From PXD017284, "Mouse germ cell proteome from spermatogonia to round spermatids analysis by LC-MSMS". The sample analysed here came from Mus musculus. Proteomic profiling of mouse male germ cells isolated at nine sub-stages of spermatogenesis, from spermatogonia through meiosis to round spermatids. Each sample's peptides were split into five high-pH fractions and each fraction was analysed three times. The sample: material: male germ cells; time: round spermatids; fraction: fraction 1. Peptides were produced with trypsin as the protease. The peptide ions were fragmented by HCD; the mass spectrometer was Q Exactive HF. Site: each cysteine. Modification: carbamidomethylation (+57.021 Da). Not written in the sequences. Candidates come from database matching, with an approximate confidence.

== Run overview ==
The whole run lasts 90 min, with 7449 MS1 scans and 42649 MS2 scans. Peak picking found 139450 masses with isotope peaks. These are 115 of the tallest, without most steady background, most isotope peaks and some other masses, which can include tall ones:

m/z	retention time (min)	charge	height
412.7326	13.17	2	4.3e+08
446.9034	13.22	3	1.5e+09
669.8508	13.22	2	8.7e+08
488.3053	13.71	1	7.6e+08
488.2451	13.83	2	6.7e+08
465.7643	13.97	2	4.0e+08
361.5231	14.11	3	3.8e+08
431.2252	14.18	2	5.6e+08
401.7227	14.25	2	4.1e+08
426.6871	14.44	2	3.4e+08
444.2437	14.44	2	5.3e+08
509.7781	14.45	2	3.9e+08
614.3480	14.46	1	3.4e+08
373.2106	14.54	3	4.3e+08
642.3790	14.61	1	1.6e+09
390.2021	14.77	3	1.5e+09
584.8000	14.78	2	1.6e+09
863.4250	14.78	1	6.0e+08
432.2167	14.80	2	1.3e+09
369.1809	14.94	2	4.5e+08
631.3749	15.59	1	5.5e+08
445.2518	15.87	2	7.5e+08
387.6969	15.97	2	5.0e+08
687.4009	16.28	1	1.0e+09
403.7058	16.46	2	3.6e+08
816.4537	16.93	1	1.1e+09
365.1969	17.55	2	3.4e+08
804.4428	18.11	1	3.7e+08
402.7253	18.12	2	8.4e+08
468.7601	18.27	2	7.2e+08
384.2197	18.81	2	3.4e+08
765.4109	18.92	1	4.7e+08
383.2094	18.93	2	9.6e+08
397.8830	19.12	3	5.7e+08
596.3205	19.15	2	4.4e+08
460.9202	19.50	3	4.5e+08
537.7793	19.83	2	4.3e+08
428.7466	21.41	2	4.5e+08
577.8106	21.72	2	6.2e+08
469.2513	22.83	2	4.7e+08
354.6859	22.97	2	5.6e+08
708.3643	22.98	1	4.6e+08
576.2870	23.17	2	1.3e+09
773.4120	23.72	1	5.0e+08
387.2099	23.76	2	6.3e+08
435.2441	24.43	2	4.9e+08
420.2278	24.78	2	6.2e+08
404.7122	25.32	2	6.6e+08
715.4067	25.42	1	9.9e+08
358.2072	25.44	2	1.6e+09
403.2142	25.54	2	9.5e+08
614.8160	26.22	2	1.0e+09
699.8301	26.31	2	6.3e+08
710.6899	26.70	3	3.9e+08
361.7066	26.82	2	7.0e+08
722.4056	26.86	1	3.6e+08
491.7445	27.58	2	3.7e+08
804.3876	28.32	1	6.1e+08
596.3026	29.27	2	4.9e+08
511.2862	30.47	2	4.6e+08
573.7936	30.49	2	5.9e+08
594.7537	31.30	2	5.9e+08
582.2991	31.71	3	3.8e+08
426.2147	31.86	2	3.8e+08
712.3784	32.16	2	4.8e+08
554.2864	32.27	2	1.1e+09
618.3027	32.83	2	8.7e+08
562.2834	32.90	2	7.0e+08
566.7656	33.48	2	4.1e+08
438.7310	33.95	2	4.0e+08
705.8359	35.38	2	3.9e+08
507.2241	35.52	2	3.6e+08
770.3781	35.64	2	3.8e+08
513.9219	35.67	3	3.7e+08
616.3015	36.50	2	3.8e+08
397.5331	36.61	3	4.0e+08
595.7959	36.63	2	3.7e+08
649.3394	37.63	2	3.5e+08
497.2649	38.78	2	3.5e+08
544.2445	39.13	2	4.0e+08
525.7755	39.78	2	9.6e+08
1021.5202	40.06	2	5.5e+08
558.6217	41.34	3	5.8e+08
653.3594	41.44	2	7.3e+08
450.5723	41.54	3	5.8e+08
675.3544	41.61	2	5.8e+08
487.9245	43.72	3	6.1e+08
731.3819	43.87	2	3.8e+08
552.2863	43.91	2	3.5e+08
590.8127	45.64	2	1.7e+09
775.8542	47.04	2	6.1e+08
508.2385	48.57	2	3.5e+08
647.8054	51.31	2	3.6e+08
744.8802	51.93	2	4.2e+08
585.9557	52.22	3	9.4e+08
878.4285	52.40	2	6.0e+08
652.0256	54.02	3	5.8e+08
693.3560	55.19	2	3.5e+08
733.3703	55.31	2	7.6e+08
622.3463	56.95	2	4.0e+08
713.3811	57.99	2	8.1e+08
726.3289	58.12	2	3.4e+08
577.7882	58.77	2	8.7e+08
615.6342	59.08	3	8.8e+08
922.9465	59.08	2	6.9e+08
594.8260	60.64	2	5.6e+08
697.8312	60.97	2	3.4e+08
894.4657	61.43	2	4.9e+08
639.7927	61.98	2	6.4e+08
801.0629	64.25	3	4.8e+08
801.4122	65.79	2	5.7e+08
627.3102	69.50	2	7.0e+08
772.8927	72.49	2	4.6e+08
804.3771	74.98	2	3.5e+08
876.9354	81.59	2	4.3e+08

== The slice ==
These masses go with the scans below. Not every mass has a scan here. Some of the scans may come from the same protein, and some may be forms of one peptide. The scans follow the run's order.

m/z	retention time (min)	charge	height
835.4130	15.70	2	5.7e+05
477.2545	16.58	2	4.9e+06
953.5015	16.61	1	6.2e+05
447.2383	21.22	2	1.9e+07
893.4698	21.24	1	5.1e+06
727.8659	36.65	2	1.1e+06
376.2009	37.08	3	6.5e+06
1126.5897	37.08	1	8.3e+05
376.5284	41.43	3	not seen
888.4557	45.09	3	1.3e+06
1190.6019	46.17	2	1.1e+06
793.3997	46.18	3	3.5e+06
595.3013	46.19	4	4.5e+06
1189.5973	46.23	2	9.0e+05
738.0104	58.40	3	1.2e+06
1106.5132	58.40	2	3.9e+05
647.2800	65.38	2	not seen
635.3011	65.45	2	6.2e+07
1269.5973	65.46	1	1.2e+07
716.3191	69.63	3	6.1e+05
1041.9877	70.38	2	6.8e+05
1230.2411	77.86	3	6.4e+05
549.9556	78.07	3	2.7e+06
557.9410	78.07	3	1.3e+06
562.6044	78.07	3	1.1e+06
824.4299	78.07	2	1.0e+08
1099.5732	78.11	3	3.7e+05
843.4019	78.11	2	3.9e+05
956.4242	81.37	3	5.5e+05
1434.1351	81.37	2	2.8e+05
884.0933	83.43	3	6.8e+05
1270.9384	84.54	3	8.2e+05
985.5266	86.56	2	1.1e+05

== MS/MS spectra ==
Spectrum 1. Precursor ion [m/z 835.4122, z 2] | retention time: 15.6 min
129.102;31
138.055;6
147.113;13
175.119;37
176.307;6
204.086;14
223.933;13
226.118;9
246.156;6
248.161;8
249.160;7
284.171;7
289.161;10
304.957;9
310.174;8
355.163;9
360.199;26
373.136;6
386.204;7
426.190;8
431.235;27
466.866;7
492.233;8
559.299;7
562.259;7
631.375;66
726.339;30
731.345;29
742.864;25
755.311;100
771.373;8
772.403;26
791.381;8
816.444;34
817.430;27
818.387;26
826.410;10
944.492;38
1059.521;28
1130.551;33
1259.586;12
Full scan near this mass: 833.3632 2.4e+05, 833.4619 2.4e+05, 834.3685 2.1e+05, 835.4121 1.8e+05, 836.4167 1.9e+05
Fragment annotation: 175.119 is y1 +R, 289.161 is y3 +GG, 360.199 is y4 +A, 431.235 is y5 +A, 816.444 is y10, 944.492 is y11 +Q, 1059.521 is y12 +D, 1130.551 is y13 +A, 1259.586 is y14 +E, 742.864 is y16++ +PQ, 771.373 is y17++ +G, 726.339 is b7, 562.259 is b12-NH3++, 826.410 is precursor-H2O++, 226.118 is int. PQ, 355.163 is int. PQE
Sequence: KGPQEADQGGTAVAAGGR (confident, 99%)
From: Chromosome transmission fidelity protein 18 homolog (Chtf18, Q8BIW9)

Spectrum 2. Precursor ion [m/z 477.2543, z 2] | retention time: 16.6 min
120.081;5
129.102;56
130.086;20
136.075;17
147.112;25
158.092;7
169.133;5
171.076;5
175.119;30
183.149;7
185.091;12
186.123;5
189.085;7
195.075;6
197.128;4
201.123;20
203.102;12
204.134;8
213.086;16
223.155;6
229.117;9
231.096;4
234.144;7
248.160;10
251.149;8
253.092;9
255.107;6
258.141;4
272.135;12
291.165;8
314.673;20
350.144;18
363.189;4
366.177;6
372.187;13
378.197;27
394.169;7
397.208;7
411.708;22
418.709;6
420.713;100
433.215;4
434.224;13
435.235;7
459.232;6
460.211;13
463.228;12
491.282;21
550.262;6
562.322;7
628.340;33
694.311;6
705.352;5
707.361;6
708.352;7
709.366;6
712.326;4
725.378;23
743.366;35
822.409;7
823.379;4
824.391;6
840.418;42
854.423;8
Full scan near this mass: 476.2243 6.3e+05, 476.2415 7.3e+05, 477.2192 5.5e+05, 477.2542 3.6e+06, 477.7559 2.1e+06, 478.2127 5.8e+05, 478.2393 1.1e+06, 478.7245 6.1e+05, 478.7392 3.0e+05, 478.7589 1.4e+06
Fragment annotation: 147.112 is y1 +K, 204.134 is y2 +G, 291.165 is y3 +S, 378.197 is y4 +S, 491.282 is y5 +L, 628.340 is y6 +H, 314.673 is y6++, 743.366 is y7 +D, 372.187 is y7++, 840.418 is y8 +P, 420.713 is y8++, 463.228 is b4, 129.102 is y1-H2O, 130.086 is y1-NH3, 186.123 is y2-H2O, 822.409 is y8-H2O, 411.708 is y8-H2O++, 183.149 is a2, 435.235 is a4, 185.091 is int. PD-CO, 201.123 is int. LS, 213.086 is int. PD, 223.155 is int. HL-CO, 251.149 is int. HL, 253.092 is int. DH, 350.144 is int. PDH, 366.177 is int. DHL, 550.262 is int. PDHLS
Sequence: IPDHLSSGK (confident, 99%)
From: Ligand-dependent nuclear receptor-interacting factor 1 (Lrif1, Q8CDD9)

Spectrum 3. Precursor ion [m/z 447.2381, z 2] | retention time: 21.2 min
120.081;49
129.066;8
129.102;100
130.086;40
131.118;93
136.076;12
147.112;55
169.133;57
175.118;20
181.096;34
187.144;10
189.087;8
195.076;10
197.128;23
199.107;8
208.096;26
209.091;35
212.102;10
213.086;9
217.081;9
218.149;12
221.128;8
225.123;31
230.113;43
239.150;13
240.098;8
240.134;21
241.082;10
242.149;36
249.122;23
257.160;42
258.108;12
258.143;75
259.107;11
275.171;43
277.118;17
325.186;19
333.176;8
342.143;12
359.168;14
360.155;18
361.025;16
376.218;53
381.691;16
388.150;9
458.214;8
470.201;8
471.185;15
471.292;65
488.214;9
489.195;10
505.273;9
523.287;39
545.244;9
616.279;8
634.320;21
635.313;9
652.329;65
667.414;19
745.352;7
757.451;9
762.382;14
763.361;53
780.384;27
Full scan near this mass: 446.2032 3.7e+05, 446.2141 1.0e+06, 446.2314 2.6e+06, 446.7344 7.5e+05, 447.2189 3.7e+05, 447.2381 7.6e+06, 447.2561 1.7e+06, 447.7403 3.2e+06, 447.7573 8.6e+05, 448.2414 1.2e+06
Fragment annotation: 147.112 is y1 +K, 275.171 is y2 +Q, 376.218 is y3 +T, 523.287 is y4 +F, 652.329 is y5 +E, 780.384 is y6 +Q, 242.149 is b2 +LQ, 129.102 is y1-H2O, 130.086 is y1-NH3, 257.160 is y2-H2O, 258.143 is y2-NH3, 505.273 is y4-H2O, 634.320 is y5-H2O, 762.382 is y6-H2O, 763.361 is y6-NH3, 381.691 is y6-H2O++, 225.123 is b2-NH3, 120.081 is imm. F
Sequence: LQEFTQK (confident, 99%)
From: Synaptonemal complex central element protein 2 (Syce2, Q505B8)

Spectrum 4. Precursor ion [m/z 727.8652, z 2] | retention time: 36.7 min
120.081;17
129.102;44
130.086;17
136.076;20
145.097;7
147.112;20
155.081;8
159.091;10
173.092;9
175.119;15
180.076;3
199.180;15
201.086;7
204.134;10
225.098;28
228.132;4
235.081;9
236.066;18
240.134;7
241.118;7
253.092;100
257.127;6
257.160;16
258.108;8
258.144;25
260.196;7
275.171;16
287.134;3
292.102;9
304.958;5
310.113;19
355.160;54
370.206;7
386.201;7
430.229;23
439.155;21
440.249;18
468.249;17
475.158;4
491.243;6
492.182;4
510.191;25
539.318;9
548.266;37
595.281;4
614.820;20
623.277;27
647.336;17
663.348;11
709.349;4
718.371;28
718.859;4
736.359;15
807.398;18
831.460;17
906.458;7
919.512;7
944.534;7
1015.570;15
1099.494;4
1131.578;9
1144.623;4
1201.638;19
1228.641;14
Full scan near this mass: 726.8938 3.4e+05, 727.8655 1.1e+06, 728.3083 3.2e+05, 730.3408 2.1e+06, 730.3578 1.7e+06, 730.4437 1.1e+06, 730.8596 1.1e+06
Fragment annotation: 147.112 is y1 +K, 275.171 is y2 +Q, 491.243 is y4 +SE, 548.266 is y5 +G, 647.336 is y6 +V, 718.371 is y7 +A, 831.460 is y8 +L, 944.534 is y9 +L, 1015.570 is y10 +A, 1144.623 is y11 +E, 1201.638 is y12 +G, 253.092 is b2 +DH, 310.113 is b3 +G, 439.155 is b4 +E, 510.191 is b5 +A, 623.277 is b6 +L, 736.359 is b7 +L, 807.398 is b8 +A, 906.458 is b9 +V, 129.102 is y1-H2O, 130.086 is y1-NH3, 257.160 is y2-H2O, 258.144 is y2-NH3, 386.201 is y3-H2O, 235.081 is b2-H2O, 292.102 is b3-H2O, 492.182 is b5-H2O, 225.098 is a2, 595.281 is a6, 718.859 is precursor-NH3++, 173.092 is int. EA-CO, 201.086 is int. EA, 228.132 is int. AVG, 258.108 is int. EQ
Sequence: DHGEALLAVGSEQK as its M+1 isotope (confident, 99%)
From: DMRT-like family C1c1 (Dmrtc1c2, Q9D410)

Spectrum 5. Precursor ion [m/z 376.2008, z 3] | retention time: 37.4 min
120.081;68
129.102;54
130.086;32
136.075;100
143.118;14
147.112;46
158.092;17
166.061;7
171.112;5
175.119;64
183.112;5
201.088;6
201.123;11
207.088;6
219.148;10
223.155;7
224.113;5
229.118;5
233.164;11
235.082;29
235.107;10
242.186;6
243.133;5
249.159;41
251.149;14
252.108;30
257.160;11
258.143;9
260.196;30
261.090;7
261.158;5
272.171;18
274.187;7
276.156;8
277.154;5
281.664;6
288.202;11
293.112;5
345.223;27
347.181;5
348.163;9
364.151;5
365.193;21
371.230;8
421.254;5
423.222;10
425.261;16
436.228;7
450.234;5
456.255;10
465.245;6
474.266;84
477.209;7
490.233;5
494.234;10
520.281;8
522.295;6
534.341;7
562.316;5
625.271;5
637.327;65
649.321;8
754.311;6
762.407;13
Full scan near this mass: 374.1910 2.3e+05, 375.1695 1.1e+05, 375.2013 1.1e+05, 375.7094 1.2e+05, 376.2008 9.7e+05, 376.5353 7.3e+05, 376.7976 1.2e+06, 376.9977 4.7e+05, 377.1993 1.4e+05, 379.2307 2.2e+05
Fragment annotation: 147.112 is y1 +K, 260.196 is y2 +L, 520.281 is y4 +ME, 649.321 is y5 +E, 762.407 is y6 +L, 450.234 is y7++ +H, 365.193 is b3 +INH, 129.102 is y1-H2O, 130.086 is y1-NH3, 242.186 is y2-H2O, 371.230 is y3-H2O, 347.181 is b3-H2O, 348.163 is b3-NH3
Sequence: INHLEMELK (confident, 99%)
From: Synaptonemal complex central element protein 2 (Syce2, Q505B8)

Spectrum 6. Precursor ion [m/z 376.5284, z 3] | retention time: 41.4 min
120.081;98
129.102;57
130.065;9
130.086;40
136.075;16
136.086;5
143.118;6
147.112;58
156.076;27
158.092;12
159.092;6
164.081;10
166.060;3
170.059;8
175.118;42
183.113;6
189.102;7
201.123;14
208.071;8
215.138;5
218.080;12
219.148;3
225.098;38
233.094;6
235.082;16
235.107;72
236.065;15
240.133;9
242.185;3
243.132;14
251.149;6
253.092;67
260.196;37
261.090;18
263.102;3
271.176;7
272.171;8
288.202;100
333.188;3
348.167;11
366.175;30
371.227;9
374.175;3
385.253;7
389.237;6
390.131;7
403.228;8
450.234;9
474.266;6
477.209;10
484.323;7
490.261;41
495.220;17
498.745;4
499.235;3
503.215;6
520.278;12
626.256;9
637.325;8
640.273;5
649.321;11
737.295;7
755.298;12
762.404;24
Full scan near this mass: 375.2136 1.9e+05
Against scan 5, this peptide measures about 0.98 Da heavier. Shared peaks include that scan's y1, y2, y4, y5, y6 and y7++. Shifted by that mass: that scan's b3 to 366.175.
Fragment annotation: 147.112 is y1 +K, 260.196 is y2 +L, 389.237 is y3 +E, 520.278 is y4 +M, 649.321 is y5 +E, 762.404 is y6 +L, 450.234 is y7++ +H, 366.175 is b3 +IN[Deamidated]H, 240.133 is b4++ +L, 129.102 is y1-H2O, 130.086 is y1-NH3, 242.185 is y2-H2O, 371.227 is y3-H2O, 498.745 is y8-H2O++, 499.235 is y8-NH3++, 348.167 is b3-H2O, 201.123 is a2, 374.175 is int. LEM, 390.131 is int. EME, 495.220 is int. N[Deamidated]HLE, 503.215 is int. LEME
Sequence: IN[Deamidated]HLEMELK (confident, 98%)
From: Synaptonemal complex central element protein 2 (Syce2, Q505B8)

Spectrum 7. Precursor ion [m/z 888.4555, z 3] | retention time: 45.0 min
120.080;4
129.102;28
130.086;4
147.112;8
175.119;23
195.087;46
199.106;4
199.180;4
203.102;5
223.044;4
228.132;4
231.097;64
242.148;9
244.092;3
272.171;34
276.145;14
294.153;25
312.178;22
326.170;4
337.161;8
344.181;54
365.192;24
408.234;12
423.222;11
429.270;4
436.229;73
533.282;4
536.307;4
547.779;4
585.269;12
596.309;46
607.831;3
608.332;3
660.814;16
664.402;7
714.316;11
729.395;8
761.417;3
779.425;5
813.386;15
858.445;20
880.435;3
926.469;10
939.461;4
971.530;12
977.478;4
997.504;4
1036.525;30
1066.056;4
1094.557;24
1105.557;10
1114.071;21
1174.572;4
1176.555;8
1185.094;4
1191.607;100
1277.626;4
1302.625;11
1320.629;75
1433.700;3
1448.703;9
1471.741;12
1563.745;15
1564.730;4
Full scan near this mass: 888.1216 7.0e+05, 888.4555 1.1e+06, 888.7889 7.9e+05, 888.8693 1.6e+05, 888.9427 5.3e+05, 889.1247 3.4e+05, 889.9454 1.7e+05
Fragment annotation: 175.119 is y1 +R, 312.178 is y2 +H, 585.269 is y5 +SGE, 714.316 is y6 +E, 813.386 is y7 +V, 926.469 is y8 +I, 997.504 is y9 +A, 1094.557 is y10 +P, 547.779 is y10++, 1191.607 is y11 +P, 596.309 is y11++, 1448.703 is y13 +QE, 1563.745 is y14 +D, 1114.071 is y20++, 1185.094 is y22++ +AA, 195.087 is b2 +HG, 294.153 is b3 +V, 365.192 is b4 +A, 436.229 is b5 +A, 533.282 is b6 +P, 729.395 is b8 +PV, 858.445 is b9 +E, 971.530 is b10 +L, 607.831 is b12++ +KD, 1471.741 is b14 +QE, 1174.572 is y11-NH3, 1302.625 is y12-H2O, 1105.557 is y20-NH3++, 276.145 is b3-H2O, 408.234 is a5, 228.132 is int. GVA, 242.148 is int. VAA, 244.092 is int. DQ, 326.170 is int. PVE, 423.222 is int. PPVE, 536.307 is int. PPVEL, 664.402 is int. PPVELK, 608.332 is b12++ iso1
Sequence: HGVAAPPVELKDQEPPAIVESGEHR as its M+1 isotope (confident, 99%)
From: Synaptonemal complex central element protein 2 (Syce2, Q505B8)

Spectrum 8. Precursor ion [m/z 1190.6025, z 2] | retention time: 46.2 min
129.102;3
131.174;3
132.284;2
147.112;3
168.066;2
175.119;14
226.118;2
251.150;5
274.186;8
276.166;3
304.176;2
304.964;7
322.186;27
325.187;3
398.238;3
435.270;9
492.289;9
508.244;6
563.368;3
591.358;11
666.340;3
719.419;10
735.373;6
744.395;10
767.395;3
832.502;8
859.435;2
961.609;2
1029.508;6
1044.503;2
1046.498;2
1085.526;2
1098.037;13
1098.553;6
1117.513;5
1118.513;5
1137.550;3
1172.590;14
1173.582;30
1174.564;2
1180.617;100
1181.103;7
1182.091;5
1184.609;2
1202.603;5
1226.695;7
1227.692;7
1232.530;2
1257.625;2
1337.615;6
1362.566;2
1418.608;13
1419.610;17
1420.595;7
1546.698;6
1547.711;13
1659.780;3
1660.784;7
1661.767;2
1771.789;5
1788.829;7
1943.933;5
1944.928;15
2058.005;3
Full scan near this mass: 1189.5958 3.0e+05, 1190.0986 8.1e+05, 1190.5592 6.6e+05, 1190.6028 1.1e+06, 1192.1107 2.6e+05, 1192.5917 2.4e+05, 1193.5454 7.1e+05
Fragment annotation: 175.119 is y1 +R, 274.186 is y2 +V, 744.395 is y6, 859.435 is y7 +D, 1117.513 is y9 +EE, 1232.530 is y10 +D, 1418.608 is y12 +GE, 1546.698 is y13 +K, 1659.780 is y14 +I, 1943.933 is y17 +GVQ, 322.186 is b3 +LAH, 435.270 is b4 +L, 492.289 is b5 +G, 591.358 is b6 +V, 719.419 is b7 +Q, 832.502 is b8 +I, 304.176 is b3-H2O, 1044.503 is b19-NH3++, 563.368 is a6, 1181.103 is precursor-NH3++, 251.150 is int. HL, 398.238 is int. LGVQ, 1118.513 is y9 iso1, 1419.610 is y12 iso1, 1547.711 is y13 iso1, 1660.784 is y14 iso1, 1944.928 is y17 iso1
Sequence: LAHLGVQIKGEDEEDNNLEVR as its M+2 isotope (confident, 98%)
From: Dolichyl-diphosphooligosaccharide--protein glycosyltransferase subunit 1 (Rpn1, Q91YQ5)

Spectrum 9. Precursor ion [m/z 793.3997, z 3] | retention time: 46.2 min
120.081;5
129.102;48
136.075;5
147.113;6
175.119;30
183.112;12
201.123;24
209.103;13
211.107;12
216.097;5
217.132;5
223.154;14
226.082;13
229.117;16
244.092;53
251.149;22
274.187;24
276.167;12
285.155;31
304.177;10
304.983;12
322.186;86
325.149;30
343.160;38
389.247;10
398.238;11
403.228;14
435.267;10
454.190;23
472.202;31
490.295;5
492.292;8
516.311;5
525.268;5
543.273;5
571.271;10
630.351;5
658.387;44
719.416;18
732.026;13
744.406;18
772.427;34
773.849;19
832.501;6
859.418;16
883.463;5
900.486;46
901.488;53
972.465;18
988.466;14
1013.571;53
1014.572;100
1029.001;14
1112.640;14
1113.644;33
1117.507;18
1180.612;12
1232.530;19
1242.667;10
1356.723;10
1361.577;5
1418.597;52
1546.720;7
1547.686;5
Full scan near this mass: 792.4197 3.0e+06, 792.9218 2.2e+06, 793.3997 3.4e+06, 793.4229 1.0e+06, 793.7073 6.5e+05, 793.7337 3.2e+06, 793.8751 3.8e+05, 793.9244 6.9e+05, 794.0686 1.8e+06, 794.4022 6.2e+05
Fragment annotation: 175.119 is y1 +R, 274.187 is y2 +V, 403.228 is y3 +E, 516.311 is y4 +L, 630.351 is y5 +N, 744.406 is y6 +N, 859.418 is y7 +D, 988.466 is y8 +E, 1117.507 is y9 +E, 1232.530 is y10 +D, 1361.577 is y11 +E, 1418.597 is y12 +G, 773.849 is y13++ +K, 972.465 is y17++, 1029.001 is y18++ +L, 732.026 is y19+++ +H, 322.186 is b3 +LAH, 435.267 is b4 +L, 492.292 is b5 +G, 719.416 is b7 +VQ, 832.501 is b8 +I, 304.177 is b3-H2O, 285.155 is int. GVQ, 398.238 is int. LGVQ
Sequence: LAHLGVQIKGEDEEDNNLEVR (confident, 99%)
From: Dolichyl-diphosphooligosaccharide--protein glycosyltransferase subunit 1 (Rpn1, Q91YQ5)
Likely also present: EVNEVIQNPATITR (2+, m/z 792.42): 229.117 is b2, 276.167 is y2, 343.160 is b3, 389.247 is y3, 472.202 is b4, 490.295 is y4, 571.271 is b5, 658.387 is y6, 772.427 is y7, 900.486 is y8, 1013.571 is y9, 1112.640 is y10

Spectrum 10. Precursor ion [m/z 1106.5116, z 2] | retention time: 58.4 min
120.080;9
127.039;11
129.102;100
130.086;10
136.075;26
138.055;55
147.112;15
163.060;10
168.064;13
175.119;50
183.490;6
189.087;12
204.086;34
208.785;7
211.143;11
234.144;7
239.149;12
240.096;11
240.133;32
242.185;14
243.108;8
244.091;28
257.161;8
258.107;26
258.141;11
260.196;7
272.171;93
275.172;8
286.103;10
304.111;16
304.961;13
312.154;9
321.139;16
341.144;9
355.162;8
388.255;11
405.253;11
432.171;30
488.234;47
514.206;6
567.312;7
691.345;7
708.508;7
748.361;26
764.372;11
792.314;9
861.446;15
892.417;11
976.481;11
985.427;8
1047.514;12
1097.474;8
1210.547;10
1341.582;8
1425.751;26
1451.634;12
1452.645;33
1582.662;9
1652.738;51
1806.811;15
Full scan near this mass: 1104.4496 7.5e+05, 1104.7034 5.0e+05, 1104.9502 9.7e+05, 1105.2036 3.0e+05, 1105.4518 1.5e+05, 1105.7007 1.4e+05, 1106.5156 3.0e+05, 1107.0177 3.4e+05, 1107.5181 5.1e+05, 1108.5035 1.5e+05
Fragment annotation: 147.112 is y1 +K, 275.172 is y2 +Q, 388.255 is y3 +I, 691.345 is y6 +GMD, 748.361 is y7 +G, 861.446 is y8 +I, 976.481 is y9 +D, 1047.514 is y10 +A, 1652.738 is y15, 189.087 is b2 +TS, 304.111 is b3 +D, 432.171 is b4 +Q, 129.102 is y1-H2O, 130.086 is y1-NH3, 257.161 is y2-H2O, 258.141 is y2-NH3, 286.103 is b3-H2O, 985.427 is b9-NH3, 312.154 is int. PDV, 136.075 is imm. Y
Sequence: TSDQKPDVMYADIGGMDIQK (confident, 99%)
From: 26S proteasome regulatory subunit 6B (Psmc4, P54775)

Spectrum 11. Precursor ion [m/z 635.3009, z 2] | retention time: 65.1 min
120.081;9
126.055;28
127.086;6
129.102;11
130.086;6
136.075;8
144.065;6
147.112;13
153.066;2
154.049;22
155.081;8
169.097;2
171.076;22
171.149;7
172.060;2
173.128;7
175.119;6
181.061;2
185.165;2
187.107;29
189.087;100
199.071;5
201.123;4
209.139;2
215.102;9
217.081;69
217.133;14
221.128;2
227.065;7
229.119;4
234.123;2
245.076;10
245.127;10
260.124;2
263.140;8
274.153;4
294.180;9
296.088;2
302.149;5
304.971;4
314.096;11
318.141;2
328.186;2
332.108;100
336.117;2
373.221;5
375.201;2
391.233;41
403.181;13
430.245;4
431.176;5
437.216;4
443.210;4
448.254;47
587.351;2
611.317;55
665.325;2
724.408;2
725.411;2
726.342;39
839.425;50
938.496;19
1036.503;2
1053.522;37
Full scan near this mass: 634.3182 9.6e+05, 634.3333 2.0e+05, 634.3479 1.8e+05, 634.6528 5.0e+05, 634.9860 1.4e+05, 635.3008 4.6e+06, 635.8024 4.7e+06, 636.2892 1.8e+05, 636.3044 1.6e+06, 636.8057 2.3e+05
Fragment annotation: 147.112 is y1 +K, 294.180 is y2 +F, 391.233 is y3 +P, 448.254 is y4 +G, 611.317 is y5 +Y, 726.342 is y6 +D, 839.425 is y7 +L, 938.496 is y8 +V, 1053.522 is y9 +D, 217.081 is b2 +SE, 332.108 is b3 +D, 431.176 is b4 +V, 129.102 is y1-H2O, 130.086 is y1-NH3, 373.221 is y3-H2O, 430.245 is y4-H2O, 1036.503 is y9-NH3, 199.071 is b2-H2O, 314.096 is b3-H2O, 189.087 is a2, 403.181 is a4, 127.086 is int. GP-CO, 155.081 is int. GP, 187.107 is int. DV-CO, 201.123 is int. LD-CO, 215.102 is int. DV, 217.133 is int. PF-CO, 227.065 is int. ED-H2O, 229.119 is int. LD, 245.076 is int. ED, 245.127 is int. PF, 302.149 is int. GPF, 328.186 is int. DVL, 336.117 is int. DYG, 443.210 is int. DVLD, 120.081 is imm. F, 136.075 is imm. Y
Sequence: SEDVLDYGPFK (confident, 99%)
From: Dolichyl-diphosphooligosaccharide--protein glycosyltransferase subunit 1 (Rpn1, Q91YQ5)

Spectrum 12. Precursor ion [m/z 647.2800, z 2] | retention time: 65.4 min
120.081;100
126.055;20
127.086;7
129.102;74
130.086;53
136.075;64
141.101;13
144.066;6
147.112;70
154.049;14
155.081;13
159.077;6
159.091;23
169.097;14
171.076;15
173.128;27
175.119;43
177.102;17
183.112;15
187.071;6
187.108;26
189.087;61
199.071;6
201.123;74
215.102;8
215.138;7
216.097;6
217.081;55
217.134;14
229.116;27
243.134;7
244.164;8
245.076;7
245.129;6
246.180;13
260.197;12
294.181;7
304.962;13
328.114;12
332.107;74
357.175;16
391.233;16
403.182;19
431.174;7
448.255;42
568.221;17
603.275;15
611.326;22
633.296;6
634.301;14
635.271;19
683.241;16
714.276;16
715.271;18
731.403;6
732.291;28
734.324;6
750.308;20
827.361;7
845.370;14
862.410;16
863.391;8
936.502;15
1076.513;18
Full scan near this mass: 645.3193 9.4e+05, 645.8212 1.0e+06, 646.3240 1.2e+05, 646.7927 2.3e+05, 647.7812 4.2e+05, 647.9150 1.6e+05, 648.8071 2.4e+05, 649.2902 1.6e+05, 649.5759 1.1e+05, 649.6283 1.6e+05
Compared with scan 11, the neutral mass is about 23.96 Da heavier. The peaks in common include that scan's b2, b3, b4, y1, y2, y3, y4 and y5. Moved by the same mass: that scan's y6 to 750.308, y7 to 863.391.
Fragment annotation: 147.112 is y1 +K, 294.181 is y2 +F, 391.233 is y3 +P, 448.255 is y4 +G, 611.326 is y5 +Y, 750.308 is y6 +D[Cation:Al], 863.391 is y7 +L, 217.081 is b2 +SE, 332.107 is b3 +D, 431.174 is b4 +V, 683.241 is b6 +LD[Cation:Al], 129.102 is y1-H2O, 130.086 is y1-NH3, 732.291 is y6-H2O, 845.370 is y7-H2O, 199.071 is b2-H2O, 189.087 is a2, 403.182 is a4, 127.086 is int. GP-CO, 155.081 is int. GP, 187.108 is int. DV-CO, 215.102 is int. DV, 217.134 is int. PF-CO, 245.076 is int. ED, 245.129 is int. PF, 120.081 is imm. F, 136.075 is imm. Y
Sequence: SEDVLDYGPFK plus an aluminium ion in place of three protons (+23.958 Da), site not determined (fairly confident, 90%)
From: Dolichyl-diphosphooligosaccharide--protein glycosyltransferase subunit 1 (Rpn1, Q91YQ5)

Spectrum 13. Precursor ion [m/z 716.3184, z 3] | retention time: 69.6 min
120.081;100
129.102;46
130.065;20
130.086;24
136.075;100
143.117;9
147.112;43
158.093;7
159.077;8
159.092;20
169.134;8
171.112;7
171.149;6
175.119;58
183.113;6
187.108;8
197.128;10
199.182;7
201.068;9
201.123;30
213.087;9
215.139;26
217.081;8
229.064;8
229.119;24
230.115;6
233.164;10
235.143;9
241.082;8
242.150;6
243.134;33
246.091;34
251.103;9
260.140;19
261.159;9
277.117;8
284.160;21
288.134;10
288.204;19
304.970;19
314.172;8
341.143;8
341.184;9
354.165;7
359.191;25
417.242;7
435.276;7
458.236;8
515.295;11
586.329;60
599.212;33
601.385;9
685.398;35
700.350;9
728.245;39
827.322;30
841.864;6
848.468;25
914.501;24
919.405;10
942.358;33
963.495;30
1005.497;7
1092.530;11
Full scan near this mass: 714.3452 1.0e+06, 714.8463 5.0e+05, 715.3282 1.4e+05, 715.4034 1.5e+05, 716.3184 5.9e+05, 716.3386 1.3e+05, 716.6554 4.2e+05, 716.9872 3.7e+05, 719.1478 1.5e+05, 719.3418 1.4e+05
Fragment annotation: 147.112 is y1 +K, 359.191 is y3 +PD, 515.295 is y4 +R, 586.329 is y5 +A, 685.398 is y6 +V, 848.468 is y7 +Y, 963.495 is y8 +D, 1092.530 is y9 +E, 246.091 is b2 +MN, 599.212 is b5 +LSE[Cation:Al], 728.245 is b6 +E, 827.322 is b7 +V, 942.358 is b8 +D, 129.102 is y1-H2O, 130.086 is y1-NH3, 341.184 is y3-H2O, 229.064 is b2-NH3, 143.117 is int. VA-CO, 171.112 is int. VA, 183.113 is int. LS-H2O, 201.123 is int. LS, 213.087 is int. PD, 215.139 is int. LE-CO, 229.119 is int. EV, 243.134 is int. LE, 136.075 is imm. Y
Sequence: MNLSEEVDLEDYVARPDK with an aluminium ion in place of three protons (+23.958 Da) (unlocalised) (fairly confident, 90%)
From: 26S proteasome regulatory subunit 6B (Psmc4, P54775)

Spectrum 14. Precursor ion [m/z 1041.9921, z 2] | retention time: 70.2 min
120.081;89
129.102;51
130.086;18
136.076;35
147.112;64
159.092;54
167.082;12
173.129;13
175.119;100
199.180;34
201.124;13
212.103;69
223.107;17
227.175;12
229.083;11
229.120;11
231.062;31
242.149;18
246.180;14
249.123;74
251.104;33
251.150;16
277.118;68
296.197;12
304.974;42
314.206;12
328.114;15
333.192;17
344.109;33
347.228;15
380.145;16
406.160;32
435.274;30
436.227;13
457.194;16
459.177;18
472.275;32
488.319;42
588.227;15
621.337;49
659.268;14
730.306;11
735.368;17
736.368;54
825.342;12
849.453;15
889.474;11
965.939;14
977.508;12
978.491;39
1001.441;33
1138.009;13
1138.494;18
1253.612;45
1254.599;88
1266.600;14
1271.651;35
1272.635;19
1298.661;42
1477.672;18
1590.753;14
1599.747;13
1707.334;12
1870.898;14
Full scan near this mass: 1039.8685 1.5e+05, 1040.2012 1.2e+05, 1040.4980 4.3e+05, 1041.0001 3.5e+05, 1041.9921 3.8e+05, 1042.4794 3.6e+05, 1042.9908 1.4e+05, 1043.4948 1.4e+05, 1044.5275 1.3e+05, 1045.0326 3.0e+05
Fragment annotation: none made
Sequence: no confident match

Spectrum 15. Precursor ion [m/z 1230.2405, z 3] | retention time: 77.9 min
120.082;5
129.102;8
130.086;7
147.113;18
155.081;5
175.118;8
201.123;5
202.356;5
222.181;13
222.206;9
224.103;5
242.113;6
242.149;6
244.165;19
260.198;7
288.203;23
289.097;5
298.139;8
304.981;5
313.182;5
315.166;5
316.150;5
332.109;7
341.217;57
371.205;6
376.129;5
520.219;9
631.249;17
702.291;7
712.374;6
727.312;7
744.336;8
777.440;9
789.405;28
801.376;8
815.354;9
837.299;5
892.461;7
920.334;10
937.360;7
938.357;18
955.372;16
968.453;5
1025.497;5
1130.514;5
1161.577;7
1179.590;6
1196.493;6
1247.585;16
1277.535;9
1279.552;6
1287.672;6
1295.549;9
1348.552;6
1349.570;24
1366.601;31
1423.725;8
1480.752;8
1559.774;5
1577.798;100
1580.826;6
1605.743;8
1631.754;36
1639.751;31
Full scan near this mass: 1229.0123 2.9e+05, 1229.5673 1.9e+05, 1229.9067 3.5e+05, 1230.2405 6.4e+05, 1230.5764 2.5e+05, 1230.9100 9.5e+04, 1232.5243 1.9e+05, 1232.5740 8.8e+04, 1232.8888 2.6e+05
Fragment annotation: 147.113 is y1 +K, 260.198 is y2 +L, 777.440 is y7, 892.461 is y8 +D, 1179.590 is y11 +SSL, 1423.725 is y13 +PF, 712.374 is y13++, 1480.752 is y14 +G, 1577.798 is y15 +P, 789.405 is y15++, 955.372 is b8, 1196.493 is b11 +PGS, 1295.549 is b12 +V, 1366.601 is b13 +A, 129.102 is y1-H2O, 130.086 is y1-NH3, 1161.577 is y11-H2O, 1559.774 is y15-H2O, 1605.743 is y31-H2O++, 837.299 is b7-NH3, 937.360 is b8-H2O, 938.357 is b8-NH3, 1277.535 is b12-H2O, 1348.552 is b13-H2O, 1349.570 is b13-NH3, 155.081 is int. PG, 201.123 is int. SL, 224.103 is int. PGS-H2O, 242.113 is int. PGS, 242.149 is int. QL, 289.097 is int. CQ, 298.139 is int. SLD-H2O, 315.166 is int. GSVA, 316.150 is int. SLD, 376.129 is int. SCQ, 631.249 is int. PSASCQ, 120.082 is imm. F
Sequence: QSENHEETPGSVAPSASCQLPGPFSSLDSSIETLK as its M+2 isotope (fairly confident, 90%)
From: Synaptonemal complex central element protein 2 (Syce2, Q505B8)

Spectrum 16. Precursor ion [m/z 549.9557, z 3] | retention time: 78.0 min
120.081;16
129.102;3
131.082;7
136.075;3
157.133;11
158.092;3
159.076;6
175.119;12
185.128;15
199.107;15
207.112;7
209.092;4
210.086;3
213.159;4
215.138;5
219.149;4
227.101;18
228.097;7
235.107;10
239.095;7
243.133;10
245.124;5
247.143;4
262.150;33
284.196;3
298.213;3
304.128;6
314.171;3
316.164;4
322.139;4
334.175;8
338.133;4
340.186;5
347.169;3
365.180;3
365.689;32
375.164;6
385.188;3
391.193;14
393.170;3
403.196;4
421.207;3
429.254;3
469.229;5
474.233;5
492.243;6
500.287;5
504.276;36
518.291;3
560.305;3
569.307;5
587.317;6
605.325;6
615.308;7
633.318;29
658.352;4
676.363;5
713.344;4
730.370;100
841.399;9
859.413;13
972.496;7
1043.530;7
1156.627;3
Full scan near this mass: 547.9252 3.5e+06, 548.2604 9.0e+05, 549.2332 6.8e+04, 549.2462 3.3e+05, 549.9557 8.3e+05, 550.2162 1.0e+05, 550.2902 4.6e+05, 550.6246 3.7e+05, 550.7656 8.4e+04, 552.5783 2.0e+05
Fragment annotation: 175.119 is y1 +R, 262.150 is y2 +S, 391.193 is y3 +E, 504.276 is y4 +L, 633.318 is y5 +E, 730.370 is y6 +P, 365.689 is y6++, 859.413 is y7 +E, 972.496 is y8 +L, 1043.530 is y9 +A, 1156.627 is y10 +L, 159.076 is b2 +AS, 492.243 is b5 +SFV, 605.325 is b6 +L, 676.363 is b7 +A, 158.092 is y1-NH3, 245.124 is y2-NH3, 615.308 is y5-H2O, 713.344 is y6-NH3, 841.399 is y7-H2O, 421.207 is y7-H2O++, 228.097 is b3-H2O, 375.164 is b4-H2O, 474.233 is b5-H2O, 587.317 is b6-H2O, 658.352 is b7-H2O, 131.082 is a2, 157.133 is int. LA-CO, 185.128 is int. LA, 199.107 is int. EP-CO, 207.112 is int. SF-CO, 209.092 is int. EP-H2O, 213.159 is int. VL, 215.138 is int. LE-CO, 219.149 is int. FV-CO, 227.101 is int. EP, 235.107 is int. SF, 243.133 is int. LE, 247.143 is int. FV, 284.196 is int. VLA, 298.213 is int. LAL, 304.128 is int. SSF-H2O, 314.171 is int. ALE, 316.164 is int. SFV-H2O, 322.139 is int. SSF, 334.175 is int. SFV, 340.186 is int. LEP, 469.229 is int. LEPE, 120.081 is imm. F
Sequence: ASSFVLALEPELESR (confident, 99%)
From: Dolichyl-diphosphooligosaccharide--protein glycosyltransferase subunit 1 (Rpn1, Q91YQ5)

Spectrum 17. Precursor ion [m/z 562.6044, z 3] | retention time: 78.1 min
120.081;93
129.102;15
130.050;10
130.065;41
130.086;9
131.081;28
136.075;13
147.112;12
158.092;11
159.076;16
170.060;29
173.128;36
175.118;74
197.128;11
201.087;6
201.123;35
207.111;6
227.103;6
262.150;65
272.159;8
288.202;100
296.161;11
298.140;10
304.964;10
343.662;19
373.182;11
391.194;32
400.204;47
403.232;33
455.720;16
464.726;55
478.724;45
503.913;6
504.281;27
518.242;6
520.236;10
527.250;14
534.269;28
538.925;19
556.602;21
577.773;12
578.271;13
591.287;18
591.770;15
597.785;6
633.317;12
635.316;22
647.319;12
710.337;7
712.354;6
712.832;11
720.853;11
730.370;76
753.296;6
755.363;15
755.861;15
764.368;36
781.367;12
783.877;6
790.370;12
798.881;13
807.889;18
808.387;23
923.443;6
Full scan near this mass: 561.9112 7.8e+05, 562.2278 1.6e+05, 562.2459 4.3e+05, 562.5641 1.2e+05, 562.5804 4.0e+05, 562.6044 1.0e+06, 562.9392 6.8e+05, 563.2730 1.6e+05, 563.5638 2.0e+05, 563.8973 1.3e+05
Relative to scan 16, the neutral mass is about 37.95 Da heavier. The peaks in common include scan 16's b2, y1, y2, y3, y4, y5 and y6.
Fragment annotation: 175.118 is y1 +R, 262.150 is y2 +S, 391.194 is y3 +E, 504.281 is y4 +L, 633.317 is y5 +E, 730.370 is y6 +P, 597.785 is y10++, 647.319 is y11++ +V, 720.853 is y12++ +F, 764.368 is y13++ +S, 807.889 is y14++ +S, 538.925 is y14+++, 159.076 is b2 +AS, 158.092 is y1-NH3, 373.182 is y3-H2O, 712.354 is y6-H2O, 755.363 is y13-H2O++, 755.861 is y13-NH3++, 798.881 is y14-H2O++, 131.081 is a2, 556.602 is precursor-H2O+++, 227.103 is int. PE, 120.081 is imm. F, 808.387 is y14++ iso1
Sequence: ASSFVLALEPELESR with a calcium ion in place of two protons (+37.947 Da) (unlocalised) (fairly confident, 90%)
From: Dolichyl-diphosphooligosaccharide--protein glycosyltransferase subunit 1 (Rpn1, Q91YQ5)

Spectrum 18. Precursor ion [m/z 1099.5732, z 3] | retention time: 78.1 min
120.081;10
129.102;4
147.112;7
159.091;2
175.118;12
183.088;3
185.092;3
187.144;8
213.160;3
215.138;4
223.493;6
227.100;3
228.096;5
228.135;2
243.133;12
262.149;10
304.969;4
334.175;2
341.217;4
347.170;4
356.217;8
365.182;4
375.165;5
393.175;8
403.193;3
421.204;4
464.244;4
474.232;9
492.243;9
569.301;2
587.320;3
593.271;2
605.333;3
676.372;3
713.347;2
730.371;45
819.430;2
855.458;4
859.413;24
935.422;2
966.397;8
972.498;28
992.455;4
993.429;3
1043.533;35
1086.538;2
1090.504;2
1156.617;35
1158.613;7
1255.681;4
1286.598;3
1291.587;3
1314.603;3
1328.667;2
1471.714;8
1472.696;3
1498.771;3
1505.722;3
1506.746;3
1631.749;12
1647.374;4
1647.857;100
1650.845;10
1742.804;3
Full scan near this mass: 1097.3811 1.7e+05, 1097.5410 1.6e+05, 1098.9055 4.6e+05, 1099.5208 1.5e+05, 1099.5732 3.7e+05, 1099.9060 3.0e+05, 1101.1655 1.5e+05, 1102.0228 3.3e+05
Fragment annotation: 175.118 is y1 +R, 262.149 is y2 +S, 730.371 is y6, 859.413 is y7 +E, 972.498 is y8 +L, 1043.533 is y9 +A, 1156.617 is y10 +L, 1255.681 is y11 +V, 713.347 is y6-NH3, 421.204 is y7-H2O++, 1647.857 is precursor++, 213.160 is int. VL, 215.138 is int. LE-CO, 227.100 is int. EP, 243.133 is int. LE, 334.175 is int. SFV, 393.175 is int. ASSF, 120.081 is imm. F
Sequence: VTAEVVLVHPGGGSTSRASSFVLALEPELESR as its M+2 isotope (fairly confident, 90%)
From: Dolichyl-diphosphooligosaccharide--protein glycosyltransferase subunit 1 (Rpn1, Q91YQ5)

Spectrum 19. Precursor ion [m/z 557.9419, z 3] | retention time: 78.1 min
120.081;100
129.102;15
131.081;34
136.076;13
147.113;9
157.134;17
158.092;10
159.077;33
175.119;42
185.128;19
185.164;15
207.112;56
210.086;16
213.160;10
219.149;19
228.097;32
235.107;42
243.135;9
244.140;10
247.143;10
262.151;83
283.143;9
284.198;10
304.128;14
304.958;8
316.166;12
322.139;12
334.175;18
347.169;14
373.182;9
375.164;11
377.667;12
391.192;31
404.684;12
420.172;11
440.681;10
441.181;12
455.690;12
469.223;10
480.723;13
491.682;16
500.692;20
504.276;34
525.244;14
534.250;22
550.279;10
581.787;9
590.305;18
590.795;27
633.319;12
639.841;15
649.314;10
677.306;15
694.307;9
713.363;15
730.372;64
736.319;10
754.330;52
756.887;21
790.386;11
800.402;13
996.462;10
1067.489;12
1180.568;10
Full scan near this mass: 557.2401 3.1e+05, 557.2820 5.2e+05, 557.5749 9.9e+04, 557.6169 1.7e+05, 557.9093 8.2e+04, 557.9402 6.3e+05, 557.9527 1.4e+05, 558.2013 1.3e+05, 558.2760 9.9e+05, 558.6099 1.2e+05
Against scan 16, the neutral mass is about 23.96 Da heavier. The peaks in common include scan 16's b2, y1, y2, y3 and y4. Moved by the same mass, divided by the ion's charge: scan 16's y6 to 754.330, y6++ to 377.667, y8 to 996.462, y9 to 1067.489, y10 to 1180.568.
Fragment annotation: 175.119 is y1 +R, 262.151 is y2 +S, 391.192 is y3 +E, 504.276 is y4 +L, 754.330 is y6 +PE[Cation:Al], 377.667 is y6++, 996.462 is y8 +LE, 1067.489 is y9 +A, 534.250 is y9++, 1180.568 is y10 +L, 590.795 is y10++, 159.077 is b2 +AS, 158.092 is y1-NH3, 244.140 is y2-H2O, 373.182 is y3-H2O, 736.319 is y6-H2O, 525.244 is y9-H2O++, 581.787 is y10-H2O++, 228.097 is b3-H2O, 375.164 is b4-H2O, 131.081 is a2, 157.134 is int. LA-CO, 185.128 is int. LA, 185.164 is int. VL-CO, 207.112 is int. SF-CO, 213.160 is int. VL, 219.149 is int. FV-CO, 235.107 is int. SF, 243.135 is int. LE, 247.143 is int. FV, 284.198 is int. VLA, 304.128 is int. SSF-H2O, 316.166 is int. SFV-H2O, 322.139 is int. SSF, 334.175 is int. SFV, 120.081 is imm. F
Sequence: ASSFVLALEPELESR and an aluminium ion in place of three protons (+23.958 Da), position not fixed by the fragments (fairly confident, 90%)
From: Dolichyl-diphosphooligosaccharide--protein glycosyltransferase subunit 1 (Rpn1, Q91YQ5)

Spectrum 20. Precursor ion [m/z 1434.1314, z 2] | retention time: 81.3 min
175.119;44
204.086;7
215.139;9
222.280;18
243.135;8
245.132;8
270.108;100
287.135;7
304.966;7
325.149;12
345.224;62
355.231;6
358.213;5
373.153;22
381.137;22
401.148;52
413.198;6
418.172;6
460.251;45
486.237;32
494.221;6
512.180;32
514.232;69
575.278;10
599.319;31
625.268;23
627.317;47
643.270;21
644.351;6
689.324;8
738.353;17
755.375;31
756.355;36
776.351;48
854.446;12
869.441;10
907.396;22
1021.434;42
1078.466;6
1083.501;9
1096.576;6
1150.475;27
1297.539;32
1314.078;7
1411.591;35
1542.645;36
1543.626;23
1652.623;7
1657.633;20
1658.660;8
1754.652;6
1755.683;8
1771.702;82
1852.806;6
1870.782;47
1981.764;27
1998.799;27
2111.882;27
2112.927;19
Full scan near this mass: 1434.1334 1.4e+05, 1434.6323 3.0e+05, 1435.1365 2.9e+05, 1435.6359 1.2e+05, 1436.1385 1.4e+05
Fragment annotation: 175.119 is y1 +R, 345.224 is y3 +AV, 460.251 is y4 +D, 575.278 is y5 +D, 689.324 is y6 +N, 776.351 is y7 +S, 907.396 is y8 +M, 1021.434 is y9 +N, 1150.475 is y10 +E, 1297.539 is y11 +F, 1411.591 is y12 +N, 1542.645 is y13 +M, 1657.633 is y14 +D, 1771.702 is y15 +N, 1870.782 is y16 +V, 1998.799 is y17 +Q, 2111.882 is y18 +L, 243.135 is b2 +IE, 643.270 is b6, 756.355 is b7 +L, 869.441 is b8 +L, 1096.576 is b10 +QV, 1754.652 is y15-NH3, 1981.764 is y17-NH3, 494.221 is b5-H2O, 625.268 is b6-H2O, 738.353 is b7-H2O, 215.139 is a2, 245.132 is int. ML, 270.108 is int. PGD, 355.231 is int. LLQ, 358.213 is int. MLL, 401.148 is int. PGDM, 514.232 is int. PGDML, 627.317 is int. PGDMLL
Sequence: IEPGDMLLQVNDMNFENMSNDDAVR (confident, 99%)
From: Segment polarity protein dishevelled homolog DVL-2 (Dvl2, Q60838)

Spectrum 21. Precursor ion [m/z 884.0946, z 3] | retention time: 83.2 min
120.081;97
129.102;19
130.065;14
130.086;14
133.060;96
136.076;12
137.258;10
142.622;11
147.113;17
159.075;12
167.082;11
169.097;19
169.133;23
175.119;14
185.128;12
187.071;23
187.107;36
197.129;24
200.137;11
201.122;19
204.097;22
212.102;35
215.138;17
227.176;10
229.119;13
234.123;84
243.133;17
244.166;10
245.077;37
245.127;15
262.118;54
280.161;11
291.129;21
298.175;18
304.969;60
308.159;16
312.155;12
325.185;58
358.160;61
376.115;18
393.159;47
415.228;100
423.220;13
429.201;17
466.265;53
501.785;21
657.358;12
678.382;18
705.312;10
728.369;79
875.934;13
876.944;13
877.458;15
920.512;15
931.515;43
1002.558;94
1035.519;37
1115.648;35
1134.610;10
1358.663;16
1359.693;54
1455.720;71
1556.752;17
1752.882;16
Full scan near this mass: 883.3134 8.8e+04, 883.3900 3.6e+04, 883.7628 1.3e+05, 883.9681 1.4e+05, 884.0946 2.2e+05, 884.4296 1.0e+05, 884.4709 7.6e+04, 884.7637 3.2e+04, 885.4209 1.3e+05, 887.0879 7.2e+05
Fragment annotation: 147.113 is y1 +K, 1358.663 is y11, 1455.720 is y12 +P, 728.369 is y12++, 1556.752 is y13 +T, 1752.882 is y15 +PV, 876.944 is y15++, 262.118 is b2 +NF, 393.159 is b3 +M, 129.102 is y1-H2O, 130.086 is y1-NH3, 130.065 is y2-NH3++, 234.123 is a2, 280.161 is int. PVT-H2O, 298.175 is int. PVT, 358.160 is int. EDI, 376.115 is int. MED, 120.081 is imm. F
Sequence: NFMEDIFPVTPPELEETIRDEK as its M+1 isotope (fairly confident, 90%)
From: Ligand-dependent nuclear receptor-interacting factor 1 (Lrif1, Q8CDD9)

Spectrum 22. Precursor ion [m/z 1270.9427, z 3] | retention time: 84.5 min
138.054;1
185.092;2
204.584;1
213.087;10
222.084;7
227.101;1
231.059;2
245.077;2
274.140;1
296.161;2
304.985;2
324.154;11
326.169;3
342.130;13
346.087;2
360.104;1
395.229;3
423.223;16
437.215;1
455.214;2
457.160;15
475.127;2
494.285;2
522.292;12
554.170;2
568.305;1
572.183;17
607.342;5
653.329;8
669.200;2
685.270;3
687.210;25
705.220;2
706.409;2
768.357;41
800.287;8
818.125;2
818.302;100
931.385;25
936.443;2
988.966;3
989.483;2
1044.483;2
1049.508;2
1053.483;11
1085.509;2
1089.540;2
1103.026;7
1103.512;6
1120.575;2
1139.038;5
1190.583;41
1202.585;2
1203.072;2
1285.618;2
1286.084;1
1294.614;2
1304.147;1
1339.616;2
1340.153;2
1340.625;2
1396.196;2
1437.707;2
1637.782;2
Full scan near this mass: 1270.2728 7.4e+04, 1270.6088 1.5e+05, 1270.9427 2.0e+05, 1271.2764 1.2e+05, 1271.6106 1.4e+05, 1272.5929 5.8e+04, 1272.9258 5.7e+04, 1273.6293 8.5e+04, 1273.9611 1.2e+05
Fragment annotation: none made
Sequence: no peptide assigned

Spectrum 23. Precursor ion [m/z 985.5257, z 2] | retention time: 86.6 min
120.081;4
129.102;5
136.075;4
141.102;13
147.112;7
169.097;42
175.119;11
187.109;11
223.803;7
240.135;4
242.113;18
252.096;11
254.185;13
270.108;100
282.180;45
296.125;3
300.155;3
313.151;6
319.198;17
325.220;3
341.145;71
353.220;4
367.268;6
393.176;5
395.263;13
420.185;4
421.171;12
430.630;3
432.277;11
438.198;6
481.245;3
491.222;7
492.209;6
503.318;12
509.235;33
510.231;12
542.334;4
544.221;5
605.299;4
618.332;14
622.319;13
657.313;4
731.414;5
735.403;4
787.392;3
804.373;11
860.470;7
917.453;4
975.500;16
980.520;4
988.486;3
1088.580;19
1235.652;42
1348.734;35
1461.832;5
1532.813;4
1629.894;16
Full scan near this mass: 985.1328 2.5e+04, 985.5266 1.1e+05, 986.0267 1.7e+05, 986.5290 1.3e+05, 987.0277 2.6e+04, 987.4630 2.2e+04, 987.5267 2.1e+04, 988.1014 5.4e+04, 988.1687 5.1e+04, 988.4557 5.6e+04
Fragment annotation: 147.112 is y1 +K, 319.198 is y3 +AT, 432.277 is y4 +I, 503.318 is y5 +A, 860.470 is y8 +EID, 975.500 is y9 +D, 1088.580 is y10 +I, 1235.652 is y11 +F, 618.332 is y11++, 1348.734 is y12 +I, 731.414 is y13++ +I, 1629.894 is y15 +PA, 270.108 is b2 +[Delta:H(2)C(2)]-EN, 341.145 is b3 +A, 438.198 is b4 +P, 509.235 is b5 +A, 622.319 is b6 +I, 735.403 is b7 +I, 129.102 is y1-H2O, 252.096 is b2-H2O, 420.185 is b4-H2O, 421.171 is b4-NH3, 491.222 is b5-H2O, 492.209 is b5-NH3, 242.113 is a2, 313.151 is a3, 141.102 is int. AP-CO, 169.097 is int. AP, 240.135 is int. APA, 282.180 is int. PAI, 300.155 is int. IDA, 353.220 is int. APAI, 395.263 is int. PAII, 542.334 is int. PAIIF, 120.081 is imm. F
Sequence: [Delta:H(2)C(2)]-ENAPAIIFIDEIDAIATK (fairly confident, 85%); else other (doubtful, 15%)
From: 26S proteasome regulatory subunit 6B (Psmc4, P54775)

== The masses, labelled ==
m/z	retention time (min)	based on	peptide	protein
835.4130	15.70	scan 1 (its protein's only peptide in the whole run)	KGPQEADQGGTAVAAGGR	Chtf18 (rests on one peptide)
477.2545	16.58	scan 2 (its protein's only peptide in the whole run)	IPDHLSSGK	Lrif1 (rests on one peptide)
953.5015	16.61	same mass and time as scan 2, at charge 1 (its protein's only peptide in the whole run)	IPDHLSSGK	Lrif1 (rests on one peptide)
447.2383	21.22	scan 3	LQEFTQK	Syce2
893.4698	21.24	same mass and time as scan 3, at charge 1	LQEFTQK	Syce2
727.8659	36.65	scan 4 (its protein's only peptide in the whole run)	DHGEALLAVGSEQK as its M+1 isotope	Dmrtc1c2 (rests on one peptide)
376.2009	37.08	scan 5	INHLEMELK	Syce2
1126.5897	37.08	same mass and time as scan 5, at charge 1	INHLEMELK	Syce2
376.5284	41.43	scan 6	IN[Deamidated]HLEMELK	Syce2
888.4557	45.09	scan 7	HGVAAPPVELKDQEPPAIVESGEHR as its M+1 isotope	Syce2
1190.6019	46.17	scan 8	LAHLGVQIKGEDEEDNNLEVR as its M+2 isotope	Rpn1
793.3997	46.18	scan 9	LAHLGVQIKGEDEEDNNLEVR	Rpn1
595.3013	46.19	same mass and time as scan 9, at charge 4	LAHLGVQIKGEDEEDNNLEVR	Rpn1
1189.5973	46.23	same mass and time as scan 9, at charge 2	LAHLGVQIKGEDEEDNNLEVR	Rpn1
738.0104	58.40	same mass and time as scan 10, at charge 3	TSDQKPDVMYADIGGMDIQK	Psmc4
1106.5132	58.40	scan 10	TSDQKPDVMYADIGGMDIQK	Psmc4
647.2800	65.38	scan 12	SEDVLDYGPFK + an aluminium ion in place of three protons (+23.958 Da) (site open)	Rpn1
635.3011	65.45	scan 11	SEDVLDYGPFK	Rpn1
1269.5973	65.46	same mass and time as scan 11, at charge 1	SEDVLDYGPFK	Rpn1
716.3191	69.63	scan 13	MNLSEEVDLEDYVARPDK + an aluminium ion in place of three protons (+23.958 Da) (site open)	Psmc4
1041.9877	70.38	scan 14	unassigned	-
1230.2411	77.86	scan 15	QSENHEETPGSVAPSASCQLPGPFSSLDSSIETLK as its M+2 isotope	Syce2
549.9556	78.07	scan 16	ASSFVLALEPELESR	Rpn1
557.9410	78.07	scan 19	ASSFVLALEPELESR and an aluminium ion in place of three protons (+23.958 Da), position not fixed by the fragments	Rpn1
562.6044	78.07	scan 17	ASSFVLALEPELESR with a calcium ion in place of two protons (+37.947 Da); the site is not settled	Rpn1
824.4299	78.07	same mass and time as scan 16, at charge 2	ASSFVLALEPELESR	Rpn1
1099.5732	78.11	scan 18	VTAEVVLVHPGGGSTSRASSFVLALEPELESR as its M+2 isotope	Rpn1
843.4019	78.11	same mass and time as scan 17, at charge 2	ASSFVLALEPELESR with a calcium ion in place of two protons (+37.947 Da) (unlocalised)	Rpn1
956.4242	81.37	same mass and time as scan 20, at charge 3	IEPGDMLLQVNDMNFENMSNDDAVR	Dvl2
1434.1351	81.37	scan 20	IEPGDMLLQVNDMNFENMSNDDAVR	Dvl2
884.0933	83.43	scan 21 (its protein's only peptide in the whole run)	NFMEDIFPVTPPELEETIRDEK as its M+1 isotope	Lrif1 (rests on one peptide)
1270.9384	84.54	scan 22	unassigned	-
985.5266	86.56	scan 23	[Delta:H(2)C(2)]-ENAPAIIFIDEIDAIATK	Psmc4

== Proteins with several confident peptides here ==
- Scans 2 and 21: 2 peptides of Ligand-dependent nuclear receptor-interacting factor 1 (Lrif1, Q8CDD9). These scans cover residues 572-580 and 708-729 of its 755 residues.
- Scans 3, 5, 6, 7 and 15: 4 peptides of Synaptonemal complex central element protein 2 (Syce2, Q505B8). These scans cover residues 4-63, 121-127 and 131-139 of its 171 residues.
- Scans 8, 9, 11, 12, 16, 17, 18 and 19: 4 peptides of Dolichyl-diphosphooligosaccharide--protein glycosyltransferase subunit 1 (Rpn1, Q91YQ5). These scans cover residues 50-102 and 195-205 of its 608 residues.
- Scans 10, 13 and 23: 3 peptides of 26S proteasome regulatory subunit 6B (Psmc4, P54775). These scans cover residues 155-174, 256-273 and 352-369 of its 418 residues.